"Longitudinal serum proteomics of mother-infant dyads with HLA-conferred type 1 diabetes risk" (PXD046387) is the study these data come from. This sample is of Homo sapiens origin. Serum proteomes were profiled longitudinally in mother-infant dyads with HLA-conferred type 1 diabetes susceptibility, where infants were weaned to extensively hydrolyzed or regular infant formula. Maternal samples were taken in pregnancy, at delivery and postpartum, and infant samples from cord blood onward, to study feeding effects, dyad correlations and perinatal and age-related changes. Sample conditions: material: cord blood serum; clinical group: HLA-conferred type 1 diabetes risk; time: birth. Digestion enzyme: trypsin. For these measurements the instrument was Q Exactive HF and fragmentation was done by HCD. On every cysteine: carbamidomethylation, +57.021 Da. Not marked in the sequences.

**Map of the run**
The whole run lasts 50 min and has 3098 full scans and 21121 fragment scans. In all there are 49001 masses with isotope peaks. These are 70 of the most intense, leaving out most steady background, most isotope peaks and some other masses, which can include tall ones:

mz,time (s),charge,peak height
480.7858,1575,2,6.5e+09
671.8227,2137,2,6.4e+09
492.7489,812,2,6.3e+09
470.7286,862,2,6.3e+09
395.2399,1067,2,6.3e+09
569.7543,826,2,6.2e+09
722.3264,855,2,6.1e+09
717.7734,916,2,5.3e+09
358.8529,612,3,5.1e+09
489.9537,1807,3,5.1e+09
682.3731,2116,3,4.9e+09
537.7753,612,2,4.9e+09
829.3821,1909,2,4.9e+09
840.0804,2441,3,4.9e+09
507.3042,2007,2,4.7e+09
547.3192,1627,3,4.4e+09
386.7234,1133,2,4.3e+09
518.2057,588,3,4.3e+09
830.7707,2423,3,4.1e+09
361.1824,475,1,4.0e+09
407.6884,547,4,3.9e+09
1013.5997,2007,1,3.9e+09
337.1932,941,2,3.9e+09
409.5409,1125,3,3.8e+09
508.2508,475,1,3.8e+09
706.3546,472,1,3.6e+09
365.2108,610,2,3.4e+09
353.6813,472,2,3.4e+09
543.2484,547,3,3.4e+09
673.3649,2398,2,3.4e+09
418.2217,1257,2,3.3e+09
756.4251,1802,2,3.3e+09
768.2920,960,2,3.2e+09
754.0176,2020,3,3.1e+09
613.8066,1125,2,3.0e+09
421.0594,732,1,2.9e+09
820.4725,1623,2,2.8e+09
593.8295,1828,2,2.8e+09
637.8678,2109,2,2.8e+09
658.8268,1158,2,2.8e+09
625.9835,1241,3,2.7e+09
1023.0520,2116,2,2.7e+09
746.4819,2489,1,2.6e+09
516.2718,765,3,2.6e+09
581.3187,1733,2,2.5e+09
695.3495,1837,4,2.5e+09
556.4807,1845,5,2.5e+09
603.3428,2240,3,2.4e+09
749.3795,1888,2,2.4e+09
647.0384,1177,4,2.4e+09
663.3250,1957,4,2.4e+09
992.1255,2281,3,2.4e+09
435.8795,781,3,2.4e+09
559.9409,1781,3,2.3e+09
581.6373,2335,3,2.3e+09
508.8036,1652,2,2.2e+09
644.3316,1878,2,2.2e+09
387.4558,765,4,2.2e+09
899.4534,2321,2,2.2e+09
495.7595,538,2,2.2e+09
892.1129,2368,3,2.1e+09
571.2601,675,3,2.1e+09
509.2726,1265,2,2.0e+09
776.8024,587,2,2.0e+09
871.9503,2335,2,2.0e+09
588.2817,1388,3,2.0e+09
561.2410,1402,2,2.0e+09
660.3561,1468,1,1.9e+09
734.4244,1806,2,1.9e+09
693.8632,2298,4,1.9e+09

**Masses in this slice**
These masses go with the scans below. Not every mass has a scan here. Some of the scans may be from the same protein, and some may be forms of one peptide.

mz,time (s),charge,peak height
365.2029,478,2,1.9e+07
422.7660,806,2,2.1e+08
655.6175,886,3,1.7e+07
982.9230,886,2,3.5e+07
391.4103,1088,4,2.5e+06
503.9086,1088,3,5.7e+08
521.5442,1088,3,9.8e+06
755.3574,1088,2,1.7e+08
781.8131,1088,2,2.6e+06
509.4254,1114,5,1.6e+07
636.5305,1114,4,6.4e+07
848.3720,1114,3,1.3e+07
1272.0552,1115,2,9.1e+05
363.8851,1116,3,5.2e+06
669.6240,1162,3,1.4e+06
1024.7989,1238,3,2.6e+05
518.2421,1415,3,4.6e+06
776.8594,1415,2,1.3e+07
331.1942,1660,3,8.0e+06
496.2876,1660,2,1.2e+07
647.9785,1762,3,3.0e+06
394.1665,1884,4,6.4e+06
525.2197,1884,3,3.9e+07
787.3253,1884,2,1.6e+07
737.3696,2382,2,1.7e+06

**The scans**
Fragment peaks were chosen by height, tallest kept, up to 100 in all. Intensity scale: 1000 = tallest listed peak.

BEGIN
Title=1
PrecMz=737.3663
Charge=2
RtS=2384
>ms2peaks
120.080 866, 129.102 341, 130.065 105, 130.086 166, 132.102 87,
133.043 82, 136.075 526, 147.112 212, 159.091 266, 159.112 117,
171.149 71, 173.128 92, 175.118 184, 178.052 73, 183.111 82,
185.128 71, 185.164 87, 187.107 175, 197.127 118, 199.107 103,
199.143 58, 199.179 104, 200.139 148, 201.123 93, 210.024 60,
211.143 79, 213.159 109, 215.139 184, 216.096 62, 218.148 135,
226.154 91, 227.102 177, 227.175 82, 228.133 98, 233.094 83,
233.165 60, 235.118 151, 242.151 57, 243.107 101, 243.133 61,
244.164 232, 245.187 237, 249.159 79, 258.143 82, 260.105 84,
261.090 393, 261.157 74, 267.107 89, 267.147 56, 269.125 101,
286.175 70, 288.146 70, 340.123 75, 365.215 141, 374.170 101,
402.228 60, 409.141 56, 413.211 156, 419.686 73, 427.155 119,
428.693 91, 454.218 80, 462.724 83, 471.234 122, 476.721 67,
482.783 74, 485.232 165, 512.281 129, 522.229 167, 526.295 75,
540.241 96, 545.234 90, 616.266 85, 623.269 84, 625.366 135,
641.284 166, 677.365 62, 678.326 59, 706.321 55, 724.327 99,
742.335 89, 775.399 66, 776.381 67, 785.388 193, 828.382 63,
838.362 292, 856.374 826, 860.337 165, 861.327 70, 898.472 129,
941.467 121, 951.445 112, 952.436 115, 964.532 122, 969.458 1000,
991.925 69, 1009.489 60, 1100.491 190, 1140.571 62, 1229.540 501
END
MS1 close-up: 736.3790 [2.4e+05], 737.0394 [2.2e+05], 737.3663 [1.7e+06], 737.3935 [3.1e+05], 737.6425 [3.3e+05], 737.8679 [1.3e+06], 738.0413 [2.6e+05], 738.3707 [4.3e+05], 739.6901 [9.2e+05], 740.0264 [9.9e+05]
Shortlist:
1. DSHSLTTNIMEIL (0.99)
Protein: Fibrinogen alpha chain (FGA, P02671)
Explained peaks:
969.458  b9
856.374  b8
1229.540  b11
838.362  b8-H2O
245.187  y2
1100.491  b10
522.229  b5-H2O
641.284  b6
485.232  b9^2
941.467  a9
427.155  b4
952.436  b9-NH3
951.445  b9-H2O
374.170  internal-IME
724.327  b7-H2O
540.241  b5
428.693  b8^2
742.335  b7
132.102  y1
623.269  b6-H2O
227.175  y2-H2O
340.123  b3
419.686  b8-H2O^2
476.721  b9-NH3^2
828.382  a8
409.141  b4-H2O

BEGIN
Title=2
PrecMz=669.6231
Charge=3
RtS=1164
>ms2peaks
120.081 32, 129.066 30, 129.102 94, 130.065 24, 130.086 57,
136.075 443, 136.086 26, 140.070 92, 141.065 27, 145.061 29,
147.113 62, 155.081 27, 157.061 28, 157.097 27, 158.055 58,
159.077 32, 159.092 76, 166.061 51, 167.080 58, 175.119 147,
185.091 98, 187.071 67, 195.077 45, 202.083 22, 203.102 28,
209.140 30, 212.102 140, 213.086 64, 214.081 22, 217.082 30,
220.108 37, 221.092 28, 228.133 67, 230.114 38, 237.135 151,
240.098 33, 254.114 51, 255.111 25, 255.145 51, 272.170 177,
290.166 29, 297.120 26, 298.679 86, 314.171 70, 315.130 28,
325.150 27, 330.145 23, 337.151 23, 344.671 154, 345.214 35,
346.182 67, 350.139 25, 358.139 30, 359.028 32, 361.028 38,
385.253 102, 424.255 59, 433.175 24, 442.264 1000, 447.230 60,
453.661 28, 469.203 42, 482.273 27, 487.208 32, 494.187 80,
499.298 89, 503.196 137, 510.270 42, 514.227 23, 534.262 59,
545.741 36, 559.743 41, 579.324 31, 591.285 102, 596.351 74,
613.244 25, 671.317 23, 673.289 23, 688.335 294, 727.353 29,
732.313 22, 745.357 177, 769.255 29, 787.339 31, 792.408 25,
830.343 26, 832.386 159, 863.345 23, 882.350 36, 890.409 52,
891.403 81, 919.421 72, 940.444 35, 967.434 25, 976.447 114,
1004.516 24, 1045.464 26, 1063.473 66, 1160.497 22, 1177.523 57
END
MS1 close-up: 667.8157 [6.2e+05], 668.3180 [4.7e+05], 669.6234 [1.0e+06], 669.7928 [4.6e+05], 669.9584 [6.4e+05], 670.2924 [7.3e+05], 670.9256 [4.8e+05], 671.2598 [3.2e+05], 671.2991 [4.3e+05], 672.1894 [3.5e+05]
Shortlist:
1. [Carbamyl]-NPSSAGSWNSGSSGPGSTGNR (0.40)
Protein: Fibrinogen alpha chain (FGA, P02671), if the peptide is right
Explained peaks:
688.335  y7
745.357  y8
832.386  y9
344.671  y7^2
175.119  y1
212.102  internal-GPG
976.447  y11
591.285  y6
159.092  W immonium
919.421  y10
346.182  y3
1063.473  y12
447.230  y4
534.262  y5
158.055  b1
1177.523  y13
727.353  y8-H2O
830.343  b8
1045.464  y12-H2O
255.111  b2
514.227  internal-PGSTGN
673.289  y14-H2O^2
1160.497  y13-NH3

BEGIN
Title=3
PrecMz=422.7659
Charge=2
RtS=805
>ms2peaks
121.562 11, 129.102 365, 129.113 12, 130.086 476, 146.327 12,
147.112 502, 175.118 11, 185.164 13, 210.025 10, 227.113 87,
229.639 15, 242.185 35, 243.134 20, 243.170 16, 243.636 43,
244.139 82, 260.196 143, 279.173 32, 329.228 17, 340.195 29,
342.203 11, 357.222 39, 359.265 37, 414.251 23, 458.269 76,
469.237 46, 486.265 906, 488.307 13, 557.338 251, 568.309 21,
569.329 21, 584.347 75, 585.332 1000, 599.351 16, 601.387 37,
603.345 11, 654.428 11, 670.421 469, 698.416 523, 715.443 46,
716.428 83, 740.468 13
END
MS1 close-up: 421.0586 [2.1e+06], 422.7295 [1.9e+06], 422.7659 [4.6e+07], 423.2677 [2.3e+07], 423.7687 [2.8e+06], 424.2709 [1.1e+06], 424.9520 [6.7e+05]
Shortlist:
1. SRIEVLK (0.99)
Protein: Fibrinogen alpha chain (FGA, P02671)
Explained peaks:
585.332  b5
486.265  b4
698.416  b6
147.112  y1
130.086  y1-NH3
670.421  a6
129.102  y1-H2O
557.338  a5
260.196  y2
227.113  b2-NH3
244.139  b2
458.269  a4
469.237  b4-NH3
243.636  b4^2
357.222  b3
359.265  y3
601.387  y5
242.185  y2-H2O
340.195  b3-NH3
414.251  parent-NH3^2
568.309  b5-NH3
243.134  internal-IE
329.228  a3
243.170  y2-NH3
488.307  y4
740.468  y6-NH3
129.113  R immonium
342.203  internal-IEV

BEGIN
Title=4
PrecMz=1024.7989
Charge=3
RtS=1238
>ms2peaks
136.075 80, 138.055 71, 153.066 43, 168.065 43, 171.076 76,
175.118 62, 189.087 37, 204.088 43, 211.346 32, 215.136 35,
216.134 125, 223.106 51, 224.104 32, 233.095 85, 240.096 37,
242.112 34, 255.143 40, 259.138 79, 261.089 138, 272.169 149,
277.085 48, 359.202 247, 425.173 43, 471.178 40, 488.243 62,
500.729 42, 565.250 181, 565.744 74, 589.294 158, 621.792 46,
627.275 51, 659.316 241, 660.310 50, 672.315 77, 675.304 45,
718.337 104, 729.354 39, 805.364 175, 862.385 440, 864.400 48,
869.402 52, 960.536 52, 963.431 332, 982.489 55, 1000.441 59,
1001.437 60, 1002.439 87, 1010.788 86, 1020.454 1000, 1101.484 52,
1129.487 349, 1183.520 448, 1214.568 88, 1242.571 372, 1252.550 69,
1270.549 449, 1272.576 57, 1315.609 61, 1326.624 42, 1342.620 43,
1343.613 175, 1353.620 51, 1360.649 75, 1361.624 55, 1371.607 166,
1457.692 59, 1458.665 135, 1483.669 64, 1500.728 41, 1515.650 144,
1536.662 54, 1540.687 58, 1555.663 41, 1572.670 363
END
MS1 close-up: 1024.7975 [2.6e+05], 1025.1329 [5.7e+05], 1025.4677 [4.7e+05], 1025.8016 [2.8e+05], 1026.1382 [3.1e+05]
Shortlist:
1. M[Oxidation]ELERPGGNEITR[Deamidated]GGSTSYGTGSETESPR (0.99)
Protein: Fibrinogen alpha chain (FGA, P02671)
Explained peaks:
1020.454  y10
1270.549  y12
1183.520  y11
862.385  y8
1242.571  b11
1572.670  y16
1129.487  b10
963.431  y9
359.202  y3
565.250  b10^2
805.364  y7
1343.613  b12
1371.607  y13
589.294  y5
272.169  y2
1515.650  y15
718.337  y6
1002.439  y10-H2O
136.075  Y immonium
259.138  internal-TR[Deamidated]
672.315  b12^2
171.076  internal-ST-H2O
1252.550  y12-H2O
1483.669  b13-NH3
175.118  y1
488.243  y4
1001.437  b9 13C
1000.441  b9
1540.687  b14-NH3
627.275  y12-NH3^2
277.085  b2
621.792  b11^2
675.304  b5
500.729  b9^2
1555.663  y16-NH3
1500.728  b13
255.143  y2-NH3
189.087  internal-ST
215.136  internal-IT

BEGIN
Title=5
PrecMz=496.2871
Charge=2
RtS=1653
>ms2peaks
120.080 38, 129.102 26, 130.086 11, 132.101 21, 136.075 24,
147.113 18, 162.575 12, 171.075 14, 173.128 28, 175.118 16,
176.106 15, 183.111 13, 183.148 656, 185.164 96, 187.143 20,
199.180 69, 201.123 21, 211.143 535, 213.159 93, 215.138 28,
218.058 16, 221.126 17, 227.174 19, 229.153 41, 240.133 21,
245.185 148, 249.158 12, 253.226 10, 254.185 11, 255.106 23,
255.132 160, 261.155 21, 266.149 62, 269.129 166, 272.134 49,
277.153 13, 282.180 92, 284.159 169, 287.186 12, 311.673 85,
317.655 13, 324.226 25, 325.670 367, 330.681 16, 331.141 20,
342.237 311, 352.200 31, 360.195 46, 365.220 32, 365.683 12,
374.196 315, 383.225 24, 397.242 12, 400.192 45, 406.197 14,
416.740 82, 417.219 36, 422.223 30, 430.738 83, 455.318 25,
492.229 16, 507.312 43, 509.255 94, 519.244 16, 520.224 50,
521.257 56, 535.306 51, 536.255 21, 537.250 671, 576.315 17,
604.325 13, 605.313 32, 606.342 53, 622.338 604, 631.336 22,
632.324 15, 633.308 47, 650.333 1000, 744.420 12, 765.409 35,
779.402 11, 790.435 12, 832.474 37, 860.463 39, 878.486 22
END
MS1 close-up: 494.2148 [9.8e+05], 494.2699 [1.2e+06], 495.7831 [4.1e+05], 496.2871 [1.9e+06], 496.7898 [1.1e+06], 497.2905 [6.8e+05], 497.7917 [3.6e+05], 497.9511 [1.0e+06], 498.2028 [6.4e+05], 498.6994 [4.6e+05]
Shortlist:
1. DRQHLPLI (0.99)
Protein: Fibrinogen alpha chain (FGA, P02671)
Explained peaks:
650.333  b5
537.250  b4
183.148  internal-LP-CO
622.338  a5
211.143  internal-LP
325.670  b5^2
374.196  b6^2
342.237  y3
269.129  b4^2
245.185  y2
509.255  a4
430.738  b7^2
535.306  internal-RQHL
520.224  b4-NH3
272.134  b2
633.308  b5-NH3
400.192  b3
860.463  b7
832.474  a7
422.223  b7-NH3^2
455.318  y4
324.226  y3-H2O
255.106  b2-NH3
132.101  y1
227.174  y2-H2O
519.244  b4-H2O
632.324  b5-H2O
365.683  b6-NH3^2

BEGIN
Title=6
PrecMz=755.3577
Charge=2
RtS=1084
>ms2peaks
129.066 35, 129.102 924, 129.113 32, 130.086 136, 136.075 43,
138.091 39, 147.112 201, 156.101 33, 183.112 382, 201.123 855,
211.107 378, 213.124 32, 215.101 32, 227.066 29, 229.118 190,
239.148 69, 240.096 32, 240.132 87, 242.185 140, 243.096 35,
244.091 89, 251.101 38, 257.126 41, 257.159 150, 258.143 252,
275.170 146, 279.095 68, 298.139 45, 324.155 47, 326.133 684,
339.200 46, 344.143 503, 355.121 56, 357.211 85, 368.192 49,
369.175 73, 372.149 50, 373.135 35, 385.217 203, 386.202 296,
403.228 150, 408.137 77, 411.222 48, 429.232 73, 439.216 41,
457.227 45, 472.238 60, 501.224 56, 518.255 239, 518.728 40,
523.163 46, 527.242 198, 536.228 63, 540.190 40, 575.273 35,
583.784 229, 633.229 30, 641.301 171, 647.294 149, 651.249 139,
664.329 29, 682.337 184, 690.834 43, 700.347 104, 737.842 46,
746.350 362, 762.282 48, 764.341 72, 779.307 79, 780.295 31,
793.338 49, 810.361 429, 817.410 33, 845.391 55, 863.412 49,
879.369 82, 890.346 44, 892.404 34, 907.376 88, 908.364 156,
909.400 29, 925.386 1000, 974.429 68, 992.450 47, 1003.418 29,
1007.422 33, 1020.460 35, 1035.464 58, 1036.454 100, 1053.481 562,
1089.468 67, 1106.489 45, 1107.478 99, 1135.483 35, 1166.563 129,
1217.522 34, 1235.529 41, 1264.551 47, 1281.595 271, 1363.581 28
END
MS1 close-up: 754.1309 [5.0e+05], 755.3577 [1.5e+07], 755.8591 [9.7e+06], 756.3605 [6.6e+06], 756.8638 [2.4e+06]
Shortlist:
1. EVDLKDYEDQQK (0.99)
Protein: Fibrinogen alpha chain (FGA, P02671)
Explained peaks:
925.386  y7
129.102  y1-H2O
201.123  a2
326.133  b3-H2O
1053.481  y8
344.143  b3
810.361  y6
211.107  b2-H2O
746.350  parent-H2O^2
386.202  y3-NH3
1281.595  y10
258.143  y2-NH3
518.255  y4
583.784  y9^2
385.217  y3-H2O
147.112  y1
527.242  y8^2
229.118  b2
682.337  b6-H2O
641.301  y10^2
908.364  y7-NH3
257.159  y2-H2O
403.228  y3
647.294  y5
275.170  y2
242.185  internal-LK
130.086  y1-NH3
1166.563  y9
700.347  b6
1036.454  y8-NH3
1107.478  b9
244.091  internal-DQ
907.376  y7-H2O
357.211  internal-DLK
408.137  internal-DYE
429.232  a4
279.095  internal-DY
1089.468  b9-H2O
472.238  internal-DLKD
1035.464  y8-H2O
355.121  internal-EDQ-H2O
501.224  y4-NH3
845.391  b7-H2O
372.149  internal-DQQ
863.412  b7
793.338  y6-NH3
1264.551  y10-NH3
992.450  b8
523.163  internal-DYED
457.227  b4
690.834  y11^2
136.075  Y immonium
1235.529  b10
439.216  b4-H2O
518.728  y8-NH3^2
251.101  internal-DY-CO
575.273  y9-NH3^2
373.135  internal-EDQ
1217.522  b10-H2O
215.101  internal-VD
1363.581  b11

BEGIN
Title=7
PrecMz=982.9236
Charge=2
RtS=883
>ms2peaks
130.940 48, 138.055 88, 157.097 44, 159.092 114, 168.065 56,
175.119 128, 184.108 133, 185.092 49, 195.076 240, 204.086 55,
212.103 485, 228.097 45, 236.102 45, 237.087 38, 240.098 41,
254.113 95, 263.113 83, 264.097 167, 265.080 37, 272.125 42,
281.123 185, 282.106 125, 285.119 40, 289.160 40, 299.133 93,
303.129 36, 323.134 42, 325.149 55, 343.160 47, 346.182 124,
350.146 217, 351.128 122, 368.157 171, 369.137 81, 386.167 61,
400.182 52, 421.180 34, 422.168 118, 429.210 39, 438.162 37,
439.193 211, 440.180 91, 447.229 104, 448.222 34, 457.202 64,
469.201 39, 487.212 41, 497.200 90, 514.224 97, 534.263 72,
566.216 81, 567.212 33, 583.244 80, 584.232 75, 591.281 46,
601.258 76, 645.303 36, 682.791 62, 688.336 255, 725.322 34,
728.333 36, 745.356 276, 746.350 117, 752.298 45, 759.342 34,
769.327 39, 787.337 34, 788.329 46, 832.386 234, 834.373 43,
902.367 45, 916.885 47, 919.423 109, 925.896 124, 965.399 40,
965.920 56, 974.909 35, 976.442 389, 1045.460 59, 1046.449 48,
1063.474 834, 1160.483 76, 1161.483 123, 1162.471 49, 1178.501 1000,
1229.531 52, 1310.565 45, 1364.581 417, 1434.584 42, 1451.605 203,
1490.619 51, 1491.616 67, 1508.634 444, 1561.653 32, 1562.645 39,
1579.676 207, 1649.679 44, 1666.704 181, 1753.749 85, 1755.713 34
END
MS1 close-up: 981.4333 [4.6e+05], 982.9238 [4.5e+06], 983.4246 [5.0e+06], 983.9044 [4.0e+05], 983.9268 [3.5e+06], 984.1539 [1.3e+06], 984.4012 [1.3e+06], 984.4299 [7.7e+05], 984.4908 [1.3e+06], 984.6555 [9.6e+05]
Shortlist:
1. NPSSAGSWN[Deamidated]SGSSGPGSTGNR (0.99)
Protein: Fibrinogen alpha chain (FGA, P02671)
Explained peaks:
1178.501  y13
1063.474  y12
212.103  b2
1508.634  y16
1364.581  y14
976.442  y11
745.356  y8
688.336  y7
195.076  b2-NH3
832.386  y9
439.193  b5-H2O
1579.676  y17
1451.605  y15
281.123  b3-H2O
1666.704  y18
368.157  b4-H2O
184.108  a2
175.119  y1
282.106  b3-NH3
346.182  y3
925.896  y20^2
1161.483  y13-NH3
159.092  W immonium
919.423  y10
447.229  y4
514.224  b6
254.113  internal-PSS-H2O
299.133  b3
440.180  b5-NH3
497.200  b6-NH3
1753.749  y19
369.137  b4-NH3
583.244  b7-H2O
1160.483  y13-H2O
601.258  b7
584.232  b7-NH3
534.263  y5
1491.616  y16-NH3
457.202  b5
682.791  y14^2
386.167  b4
1045.460  y12-H2O
400.182  internal-PSSAG
1490.619  y16-H2O
185.092  internal-PS
1046.449  y12-NH3
343.160  internal-PSSA
916.885  y20-H2O^2
591.281  y6
902.367  b9
157.097  internal-PS-CO
1649.679  y18-NH3
1434.584  y15-NH3
272.125  internal-PSS
487.212  internal-PSSAGS
289.160  y2
769.327  b8-H2O
429.210  a5
1562.645  y17-NH3
728.333  y8-NH3
303.129  internal-SSAG
787.337  b8
759.342  a8
1561.653  y17-H2O

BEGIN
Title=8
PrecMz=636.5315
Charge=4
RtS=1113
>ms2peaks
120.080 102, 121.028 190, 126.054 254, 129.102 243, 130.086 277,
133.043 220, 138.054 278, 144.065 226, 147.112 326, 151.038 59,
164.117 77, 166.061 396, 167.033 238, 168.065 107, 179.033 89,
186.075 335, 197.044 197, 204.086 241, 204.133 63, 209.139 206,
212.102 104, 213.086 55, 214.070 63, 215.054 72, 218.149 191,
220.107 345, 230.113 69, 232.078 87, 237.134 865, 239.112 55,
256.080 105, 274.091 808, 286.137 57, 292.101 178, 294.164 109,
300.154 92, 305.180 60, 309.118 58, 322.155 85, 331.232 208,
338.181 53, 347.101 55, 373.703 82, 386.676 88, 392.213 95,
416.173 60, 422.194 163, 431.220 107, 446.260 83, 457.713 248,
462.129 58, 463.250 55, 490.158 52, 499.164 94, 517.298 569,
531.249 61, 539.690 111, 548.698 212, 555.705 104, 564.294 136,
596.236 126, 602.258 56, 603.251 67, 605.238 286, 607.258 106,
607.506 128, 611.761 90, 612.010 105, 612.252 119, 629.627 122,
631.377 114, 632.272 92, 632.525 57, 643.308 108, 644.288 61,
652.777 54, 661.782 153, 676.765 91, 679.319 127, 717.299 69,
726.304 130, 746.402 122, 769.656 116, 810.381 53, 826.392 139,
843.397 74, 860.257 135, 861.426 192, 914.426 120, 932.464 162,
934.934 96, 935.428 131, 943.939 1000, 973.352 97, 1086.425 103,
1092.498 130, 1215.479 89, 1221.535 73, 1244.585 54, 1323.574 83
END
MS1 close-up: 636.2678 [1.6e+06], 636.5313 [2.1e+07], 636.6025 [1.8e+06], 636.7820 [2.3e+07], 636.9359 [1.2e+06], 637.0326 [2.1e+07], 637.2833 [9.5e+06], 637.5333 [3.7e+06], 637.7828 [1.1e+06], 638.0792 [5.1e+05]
Shortlist:
1. HRHPDEAAFFDTASTGK with O-linked sugar of composition HexNAc1Hex1NeuAc1 (+656.228 Da); the site is not settled (0.90)
Protein: Fibrinogen alpha chain (FGA, P02671)
Explained peaks:
943.939  Y0^2
274.091  oxonium NeuAc-H2O
186.075  oxonium HexNAc-H2O
147.112  y1
138.054  oxonium HexNAc fragment
130.086  y1-NH3
457.713  b8^2
129.102  y1-H2O
204.086  oxonium HexNAc
144.065  oxonium HexNAc fragment
292.101  oxonium NeuAc
422.194  b7^2
826.392  y8
564.294  y6
679.319  y7
629.627  Y0^3
914.426  b8
294.164  b2
643.308  b5
168.065  oxonium HexNAc-2H2O
431.220  b3
120.080  F immonium
392.213  y4
386.676  b6^2
322.155  b5^2
1323.574  b11
843.397  b7
204.133  y2
531.249  b9^2
305.180  y3
463.250  y5
1244.585  y12

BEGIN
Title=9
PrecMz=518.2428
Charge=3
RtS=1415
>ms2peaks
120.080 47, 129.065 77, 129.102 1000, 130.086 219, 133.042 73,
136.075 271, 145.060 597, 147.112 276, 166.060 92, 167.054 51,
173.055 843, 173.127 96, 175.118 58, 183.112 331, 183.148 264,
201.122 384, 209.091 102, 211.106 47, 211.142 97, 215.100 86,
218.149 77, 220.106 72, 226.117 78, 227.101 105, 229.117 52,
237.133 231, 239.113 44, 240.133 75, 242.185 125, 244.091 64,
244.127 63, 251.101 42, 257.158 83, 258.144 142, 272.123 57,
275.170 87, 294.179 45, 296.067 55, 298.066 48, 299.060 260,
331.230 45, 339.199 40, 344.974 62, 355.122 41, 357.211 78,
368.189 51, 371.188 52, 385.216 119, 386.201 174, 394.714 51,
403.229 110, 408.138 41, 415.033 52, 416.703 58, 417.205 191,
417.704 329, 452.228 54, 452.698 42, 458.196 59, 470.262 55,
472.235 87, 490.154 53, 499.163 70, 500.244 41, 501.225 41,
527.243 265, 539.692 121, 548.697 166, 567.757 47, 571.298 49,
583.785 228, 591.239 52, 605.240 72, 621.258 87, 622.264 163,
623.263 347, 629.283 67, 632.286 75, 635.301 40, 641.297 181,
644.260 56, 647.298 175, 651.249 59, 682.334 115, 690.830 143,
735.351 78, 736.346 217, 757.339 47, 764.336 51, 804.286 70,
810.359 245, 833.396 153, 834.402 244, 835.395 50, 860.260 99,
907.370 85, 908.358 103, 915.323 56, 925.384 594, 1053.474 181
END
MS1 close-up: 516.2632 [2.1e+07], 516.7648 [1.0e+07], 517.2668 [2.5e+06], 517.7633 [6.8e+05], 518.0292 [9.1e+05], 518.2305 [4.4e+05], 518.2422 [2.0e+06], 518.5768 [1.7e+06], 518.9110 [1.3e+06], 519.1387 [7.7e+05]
Relative to scan 6, the neutral mass is about 43.01 Da heavier. Recurring here: that scan's y5, y6, y7, y8, y8^2, y9^2, y10^2 and y11^2. Shifted by that mass: scan 6's b2 to 272.123.
Shortlist:
1. [Carbamyl]-EVDLKDYEDQQK (0.90)
Protein: Fibrinogen alpha chain (FGA, P02671)
Explained peaks:
129.102  y1-H2O
173.055  b1
145.060  a1
925.384  y7
147.112  y1
136.075  Y immonium
527.243  y8^2
810.359  y6
583.785  y9^2
130.086  y1-NH3
1053.474  y8
641.297  y10^2
647.298  y5
386.201  y3-NH3
690.830  y11^2
258.144  y2-NH3
385.216  y3-H2O
403.229  y3
908.358  y7-NH3
472.235  internal-DLKD
275.170  y2
907.370  y7-H2O
257.158  y2-H2O
357.211  internal-DLK
629.283  y5-H2O
244.127  a2
272.123  b2
500.244  y4-H2O
501.225  y4-NH3
408.138  internal-DYE

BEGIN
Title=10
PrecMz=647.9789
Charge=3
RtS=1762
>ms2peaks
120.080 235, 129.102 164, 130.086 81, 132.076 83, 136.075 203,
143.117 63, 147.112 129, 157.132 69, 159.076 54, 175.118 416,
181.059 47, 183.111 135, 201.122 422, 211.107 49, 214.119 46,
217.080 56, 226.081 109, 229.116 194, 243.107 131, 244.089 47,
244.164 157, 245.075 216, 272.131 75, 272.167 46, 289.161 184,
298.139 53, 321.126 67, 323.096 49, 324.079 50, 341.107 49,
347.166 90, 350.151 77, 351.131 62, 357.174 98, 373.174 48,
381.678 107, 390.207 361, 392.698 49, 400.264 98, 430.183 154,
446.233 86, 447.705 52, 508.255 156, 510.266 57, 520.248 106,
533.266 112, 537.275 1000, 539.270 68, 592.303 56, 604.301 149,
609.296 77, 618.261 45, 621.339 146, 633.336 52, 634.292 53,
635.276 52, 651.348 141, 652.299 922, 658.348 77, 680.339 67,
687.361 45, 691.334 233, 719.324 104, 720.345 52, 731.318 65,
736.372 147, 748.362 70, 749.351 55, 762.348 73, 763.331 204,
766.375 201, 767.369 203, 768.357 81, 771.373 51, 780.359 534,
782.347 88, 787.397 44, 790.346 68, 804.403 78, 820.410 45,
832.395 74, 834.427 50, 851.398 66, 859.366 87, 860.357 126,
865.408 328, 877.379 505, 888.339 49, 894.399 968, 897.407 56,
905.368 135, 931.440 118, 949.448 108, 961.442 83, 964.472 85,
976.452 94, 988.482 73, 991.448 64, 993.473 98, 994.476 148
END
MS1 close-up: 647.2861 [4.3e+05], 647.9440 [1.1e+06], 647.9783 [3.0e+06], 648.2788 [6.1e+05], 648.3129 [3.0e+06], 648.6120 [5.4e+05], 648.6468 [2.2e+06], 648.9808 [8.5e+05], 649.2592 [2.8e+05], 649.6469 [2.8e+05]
Shortlist:
1. MK[Hex]GLIDEVNQDFTNR (0.90)
Protein: Fibrinogen alpha chain (FGA, P02671)
Explained peaks:
537.275  y4
894.399  y7
652.299  y5
780.359  y6
877.379  y7-NH3
201.122  internal-ID-CO
175.118  y1
390.207  y3
120.080  F immonium
245.075  internal-DE
763.331  y6-NH3
229.116  internal-ID
289.161  y2
243.107  internal-NQ
931.440  b7-H2O
949.448  b7
381.678  y6-H2O^2
520.248  y4-NH3
993.473  y8
976.452  y8-NH3
272.131  y2-NH3
762.348  y6-H2O
592.303  b4
217.080  internal-DE-CO
634.292  y5-H2O
447.705  y7^2
635.276  y5-NH3
244.089  internal-QD
214.119  internal-VN
820.410  b6
687.361  b5-H2O

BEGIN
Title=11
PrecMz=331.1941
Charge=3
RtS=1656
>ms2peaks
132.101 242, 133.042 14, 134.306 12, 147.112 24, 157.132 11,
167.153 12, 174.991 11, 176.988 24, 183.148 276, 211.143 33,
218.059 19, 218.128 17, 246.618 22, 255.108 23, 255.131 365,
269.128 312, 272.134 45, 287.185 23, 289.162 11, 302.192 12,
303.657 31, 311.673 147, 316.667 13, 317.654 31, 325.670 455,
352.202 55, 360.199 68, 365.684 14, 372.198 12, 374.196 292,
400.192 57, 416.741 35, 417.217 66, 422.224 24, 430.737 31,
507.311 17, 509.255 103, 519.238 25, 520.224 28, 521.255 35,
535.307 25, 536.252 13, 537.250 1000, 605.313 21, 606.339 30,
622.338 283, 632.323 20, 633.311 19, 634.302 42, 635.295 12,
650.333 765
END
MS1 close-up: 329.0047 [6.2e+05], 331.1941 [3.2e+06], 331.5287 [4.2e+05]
The same neutral mass as scan 5, in a different charge state and at about the same time. The peaks in common include that scan's b3, b4, b4^2, b5, b5^2, b6^2, b7^2 and y1.
Shortlist:
1. DRQHLPLI (0.99)
Protein: Fibrinogen alpha chain (FGA, P02671)
Explained peaks:
537.250  b4
650.333  b5
325.670  b5^2
269.128  b4^2
374.196  b6^2
622.338  a5
183.148  internal-LP-CO
132.101  y1
509.255  a4
400.192  b3
272.134  b2
211.143  internal-LP
430.737  b7^2
520.224  b4-NH3
535.307  internal-RQHL
519.238  b4-H2O
422.224  b7-NH3^2
255.108  b2-NH3
632.323  b5-H2O
633.311  b5-NH3
365.684  b6-NH3^2
316.667  b5-H2O^2
372.198  a3

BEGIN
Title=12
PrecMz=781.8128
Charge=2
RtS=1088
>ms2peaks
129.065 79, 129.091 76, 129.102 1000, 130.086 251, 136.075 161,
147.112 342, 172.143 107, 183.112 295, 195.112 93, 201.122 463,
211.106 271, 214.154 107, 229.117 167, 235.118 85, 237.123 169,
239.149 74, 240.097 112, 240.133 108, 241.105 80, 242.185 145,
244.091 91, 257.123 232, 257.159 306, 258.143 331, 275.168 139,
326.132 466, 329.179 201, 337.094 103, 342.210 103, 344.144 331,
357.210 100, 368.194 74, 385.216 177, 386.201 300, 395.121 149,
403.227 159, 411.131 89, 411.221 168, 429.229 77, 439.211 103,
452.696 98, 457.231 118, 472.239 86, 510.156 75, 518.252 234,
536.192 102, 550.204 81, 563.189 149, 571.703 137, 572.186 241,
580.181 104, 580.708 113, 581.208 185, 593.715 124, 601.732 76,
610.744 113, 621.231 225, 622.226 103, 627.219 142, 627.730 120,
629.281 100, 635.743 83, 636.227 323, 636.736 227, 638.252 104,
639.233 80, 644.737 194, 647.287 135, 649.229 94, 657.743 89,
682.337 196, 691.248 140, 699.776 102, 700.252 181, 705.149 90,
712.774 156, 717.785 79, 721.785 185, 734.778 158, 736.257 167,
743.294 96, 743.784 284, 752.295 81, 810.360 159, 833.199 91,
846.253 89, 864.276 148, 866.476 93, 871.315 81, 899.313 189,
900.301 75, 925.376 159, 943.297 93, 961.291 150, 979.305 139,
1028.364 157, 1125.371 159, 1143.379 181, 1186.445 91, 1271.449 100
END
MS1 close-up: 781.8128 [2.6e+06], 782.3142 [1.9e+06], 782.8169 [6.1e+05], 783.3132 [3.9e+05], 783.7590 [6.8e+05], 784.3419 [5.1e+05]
Compared with scan 6, the neutral mass is about 52.91 Da heavier. Recurring here: that scan's b3, b4, y1, y2, y3, y4, y5 and y6.
Shortlist:
1. EVDLKDYEDQQK, carrying an iron(III) ion in place of three protons (+52.911 Da) at an undetermined site (0.90)
Protein: Fibrinogen alpha chain (FGA, P02671)
Explained peaks:
129.102  y1-H2O
326.132  b3-H2O
201.122  a2
147.112  y1
344.144  b3
258.143  y2-NH3
636.227  b10-NH3^2
257.159  y2-H2O
386.201  y3-NH3
211.106  b2-H2O
130.086  y1-NH3
572.186  b9-NH3^2
518.252  y4
644.737  b10^2
899.313  b7-NH3
700.252  b11-NH3^2
1143.379  b9-NH3
385.216  y3-H2O
229.117  b2
136.075  Y immonium
810.360  y6
403.227  y3
961.291  y7-NH3
275.168  y2
571.703  b9-H2O^2
647.287  y5
457.231  b4
580.708  b9^2
439.211  b4-H2O
536.192  internal-YEDQ
357.210  internal-DLK
1271.449  b10-NH3
629.281  y5-H2O
601.732  y9-NH3^2

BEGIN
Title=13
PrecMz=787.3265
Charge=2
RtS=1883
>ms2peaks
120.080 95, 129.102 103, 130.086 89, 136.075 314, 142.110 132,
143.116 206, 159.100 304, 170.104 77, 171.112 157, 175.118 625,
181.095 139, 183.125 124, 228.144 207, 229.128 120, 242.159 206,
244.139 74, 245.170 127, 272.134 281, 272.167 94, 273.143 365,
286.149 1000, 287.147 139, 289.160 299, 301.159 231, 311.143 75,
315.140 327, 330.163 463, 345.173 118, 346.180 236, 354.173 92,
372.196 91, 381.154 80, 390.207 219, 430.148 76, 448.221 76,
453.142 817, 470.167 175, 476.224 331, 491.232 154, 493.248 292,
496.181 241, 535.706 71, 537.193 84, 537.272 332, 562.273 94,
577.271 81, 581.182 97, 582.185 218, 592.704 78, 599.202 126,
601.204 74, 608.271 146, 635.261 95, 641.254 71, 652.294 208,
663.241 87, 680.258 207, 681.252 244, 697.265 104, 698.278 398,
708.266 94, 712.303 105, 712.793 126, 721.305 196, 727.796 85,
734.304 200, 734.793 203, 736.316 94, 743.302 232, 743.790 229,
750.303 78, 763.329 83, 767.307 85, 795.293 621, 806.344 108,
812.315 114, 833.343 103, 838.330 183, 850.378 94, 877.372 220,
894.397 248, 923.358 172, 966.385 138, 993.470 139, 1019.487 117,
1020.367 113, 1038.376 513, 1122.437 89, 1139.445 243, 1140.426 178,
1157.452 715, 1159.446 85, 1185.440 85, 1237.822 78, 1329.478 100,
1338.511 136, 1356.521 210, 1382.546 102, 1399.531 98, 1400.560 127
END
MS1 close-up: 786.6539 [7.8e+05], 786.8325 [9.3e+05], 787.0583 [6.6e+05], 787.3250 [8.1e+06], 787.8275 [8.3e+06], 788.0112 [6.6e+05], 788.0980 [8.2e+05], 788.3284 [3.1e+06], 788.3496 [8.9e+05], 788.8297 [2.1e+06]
Compared with scan 10, this peptide measures about 368.28 Da lighter. Shared peaks include scan 10's y1, y2, y3, y4, y5, y7 and y8. Shifted by that mass: scan 10's b7 to 581.182 (b5 here).
Shortlist:
1. GLIDEVNQDFTNR with an iron(III) ion in place of three protons (+52.911 Da) (unlocalised) (0.90)
Protein: Fibrinogen alpha chain (FGA, P02671)
Explained peaks:
175.118  y1
537.272  y4
289.160  y2
272.134  y2-NH3
894.397  y7
877.372  y7-NH3
390.207  y3
652.294  y5
143.116  a2
171.112  b2
993.470  y8
1399.531  b12
581.182  b5
120.080  F immonium
372.196  y3-H2O
763.329  y6-NH3
750.303  y12-NH3^2

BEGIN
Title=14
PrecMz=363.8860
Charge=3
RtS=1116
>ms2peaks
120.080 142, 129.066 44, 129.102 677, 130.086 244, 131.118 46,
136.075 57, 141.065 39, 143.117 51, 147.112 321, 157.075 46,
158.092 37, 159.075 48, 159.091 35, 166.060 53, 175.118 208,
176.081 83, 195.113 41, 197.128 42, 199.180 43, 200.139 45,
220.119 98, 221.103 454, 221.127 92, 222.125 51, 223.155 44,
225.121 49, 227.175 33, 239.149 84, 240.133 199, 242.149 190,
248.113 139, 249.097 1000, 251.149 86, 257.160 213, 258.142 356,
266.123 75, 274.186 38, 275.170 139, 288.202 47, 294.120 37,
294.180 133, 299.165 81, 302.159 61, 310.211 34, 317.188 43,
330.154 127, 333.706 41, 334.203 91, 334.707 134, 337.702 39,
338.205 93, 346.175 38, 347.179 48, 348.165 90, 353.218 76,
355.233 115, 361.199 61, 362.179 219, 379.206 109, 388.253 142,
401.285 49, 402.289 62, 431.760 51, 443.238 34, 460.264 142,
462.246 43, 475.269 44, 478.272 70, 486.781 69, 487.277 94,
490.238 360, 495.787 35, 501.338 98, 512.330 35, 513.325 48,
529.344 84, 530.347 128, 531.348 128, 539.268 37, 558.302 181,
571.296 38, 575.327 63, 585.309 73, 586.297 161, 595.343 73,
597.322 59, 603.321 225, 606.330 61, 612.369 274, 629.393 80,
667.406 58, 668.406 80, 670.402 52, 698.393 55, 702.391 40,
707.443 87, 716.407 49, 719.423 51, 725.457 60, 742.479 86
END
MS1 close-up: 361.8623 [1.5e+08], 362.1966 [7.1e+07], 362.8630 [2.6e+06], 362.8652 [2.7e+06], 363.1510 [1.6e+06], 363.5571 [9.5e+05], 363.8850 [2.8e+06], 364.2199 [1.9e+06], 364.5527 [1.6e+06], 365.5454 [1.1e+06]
Shortlist:
1. VQHIQ[Ammonia-loss]LLQK (0.65)
2. VQ[Ammonia-loss]HIQLLQK (0.05)
The doubt is over which residue is modified.
Protein: Fibrinogen alpha chain (FGA, P02671), if the peptide is right
Explained peaks, assuming the first:
129.102  y1-H2O
490.238  internal-QHIQ[Ammonia-loss]
258.142  y2-NH3
147.112  y1
612.369  y5
130.086  y1-NH3
362.179  internal-HIQ[Ammonia-loss]
257.160  y2-H2O
460.264  b4-H2O
388.253  y3
275.170  y2
355.233  internal-LLQ
379.206  internal-QHI
501.338  y4
487.277  y8-NH3^2
338.205  internal-IQ[Ammonia-loss]L
348.165  b3-NH3
595.343  y5-NH3
478.272  b4
725.457  y6
431.760  y7^2
347.179  b3-H2O
200.139  a2
702.391  b6
571.296  b5-H2O
495.787  y8^2

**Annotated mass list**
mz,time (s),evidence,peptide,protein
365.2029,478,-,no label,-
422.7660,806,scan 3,SRIEVLK,FGA
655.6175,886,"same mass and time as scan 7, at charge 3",NPSSAGSWN[Deamidated]SGSSGPGSTGNR,FGA
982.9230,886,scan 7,NPSSAGSWN[Deamidated]SGSSGPGSTGNR,FGA
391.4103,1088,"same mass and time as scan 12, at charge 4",EVDLKDYEDQQK with an iron(III) ion in place of three protons (+52.911 Da); the site is not settled,FGA
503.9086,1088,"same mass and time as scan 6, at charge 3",EVDLKDYEDQQK,FGA
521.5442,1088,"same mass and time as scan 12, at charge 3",EVDLKDYEDQQK + an iron(III) ion in place of three protons (+52.911 Da) (site open),FGA
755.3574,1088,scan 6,EVDLKDYEDQQK,FGA
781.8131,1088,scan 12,EVDLKDYEDQQK with an iron(III) ion in place of three protons (+52.911 Da); the site is not settled,FGA
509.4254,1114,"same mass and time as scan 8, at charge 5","HRHPDEAAFFDTASTGK plus O-linked sugar of composition HexNAc1Hex1NeuAc1 (+656.228 Da), site not determined",FGA
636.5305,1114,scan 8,HRHPDEAAFFDTASTGK + O-linked sugar of composition HexNAc1Hex1NeuAc1 (+656.228 Da) (site open),FGA
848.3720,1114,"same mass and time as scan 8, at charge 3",HRHPDEAAFFDTASTGK with O-linked sugar of composition HexNAc1Hex1NeuAc1 (+656.228 Da); the site is not settled,FGA
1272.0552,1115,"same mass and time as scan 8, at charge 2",HRHPDEAAFFDTASTGK + O-linked sugar of composition HexNAc1Hex1NeuAc1 (+656.228 Da) (site open),FGA
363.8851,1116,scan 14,VQHIQ[Ammonia-loss]LLQK (uncertain),"FGA, if the peptide is right"
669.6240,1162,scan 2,[Carbamyl]-NPSSAGSWNSGSSGPGSTGNR (only a guess),"FGA, if the peptide is right"
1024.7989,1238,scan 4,M[Oxidation]ELERPGGNEITR[Deamidated]GGSTSYGTGSETESPR,FGA
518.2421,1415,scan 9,[Carbamyl]-EVDLKDYEDQQK,FGA
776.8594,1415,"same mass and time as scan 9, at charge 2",[Carbamyl]-EVDLKDYEDQQK,FGA
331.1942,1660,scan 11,DRQHLPLI,FGA
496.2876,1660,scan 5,DRQHLPLI,FGA
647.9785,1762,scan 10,MK[Hex]GLIDEVNQDFTNR,FGA
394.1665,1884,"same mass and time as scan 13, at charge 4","GLIDEVNQDFTNR, carrying an iron(III) ion in place of three protons (+52.911 Da) at an undetermined site",FGA
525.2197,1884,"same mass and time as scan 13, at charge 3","GLIDEVNQDFTNR plus an iron(III) ion in place of three protons (+52.911 Da), site not determined",FGA
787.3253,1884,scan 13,"GLIDEVNQDFTNR and an iron(III) ion in place of three protons (+52.911 Da), position not fixed by the fragments",FGA
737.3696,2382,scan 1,DSHSLTTNIMEIL,FGA

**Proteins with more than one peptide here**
- Scans 1, 3, 4, 5, 6, 7, 8, 9, 10, 11, 12 and 13: 9 peptides of Fibrinogen alpha chain (FGA, P02671). These scans cover residues 70-84, 101-113, 136-142, 191-202, 217-224, 259-308 and 511-527 of its 866 residues. Scans 2 and 14 may belong here too.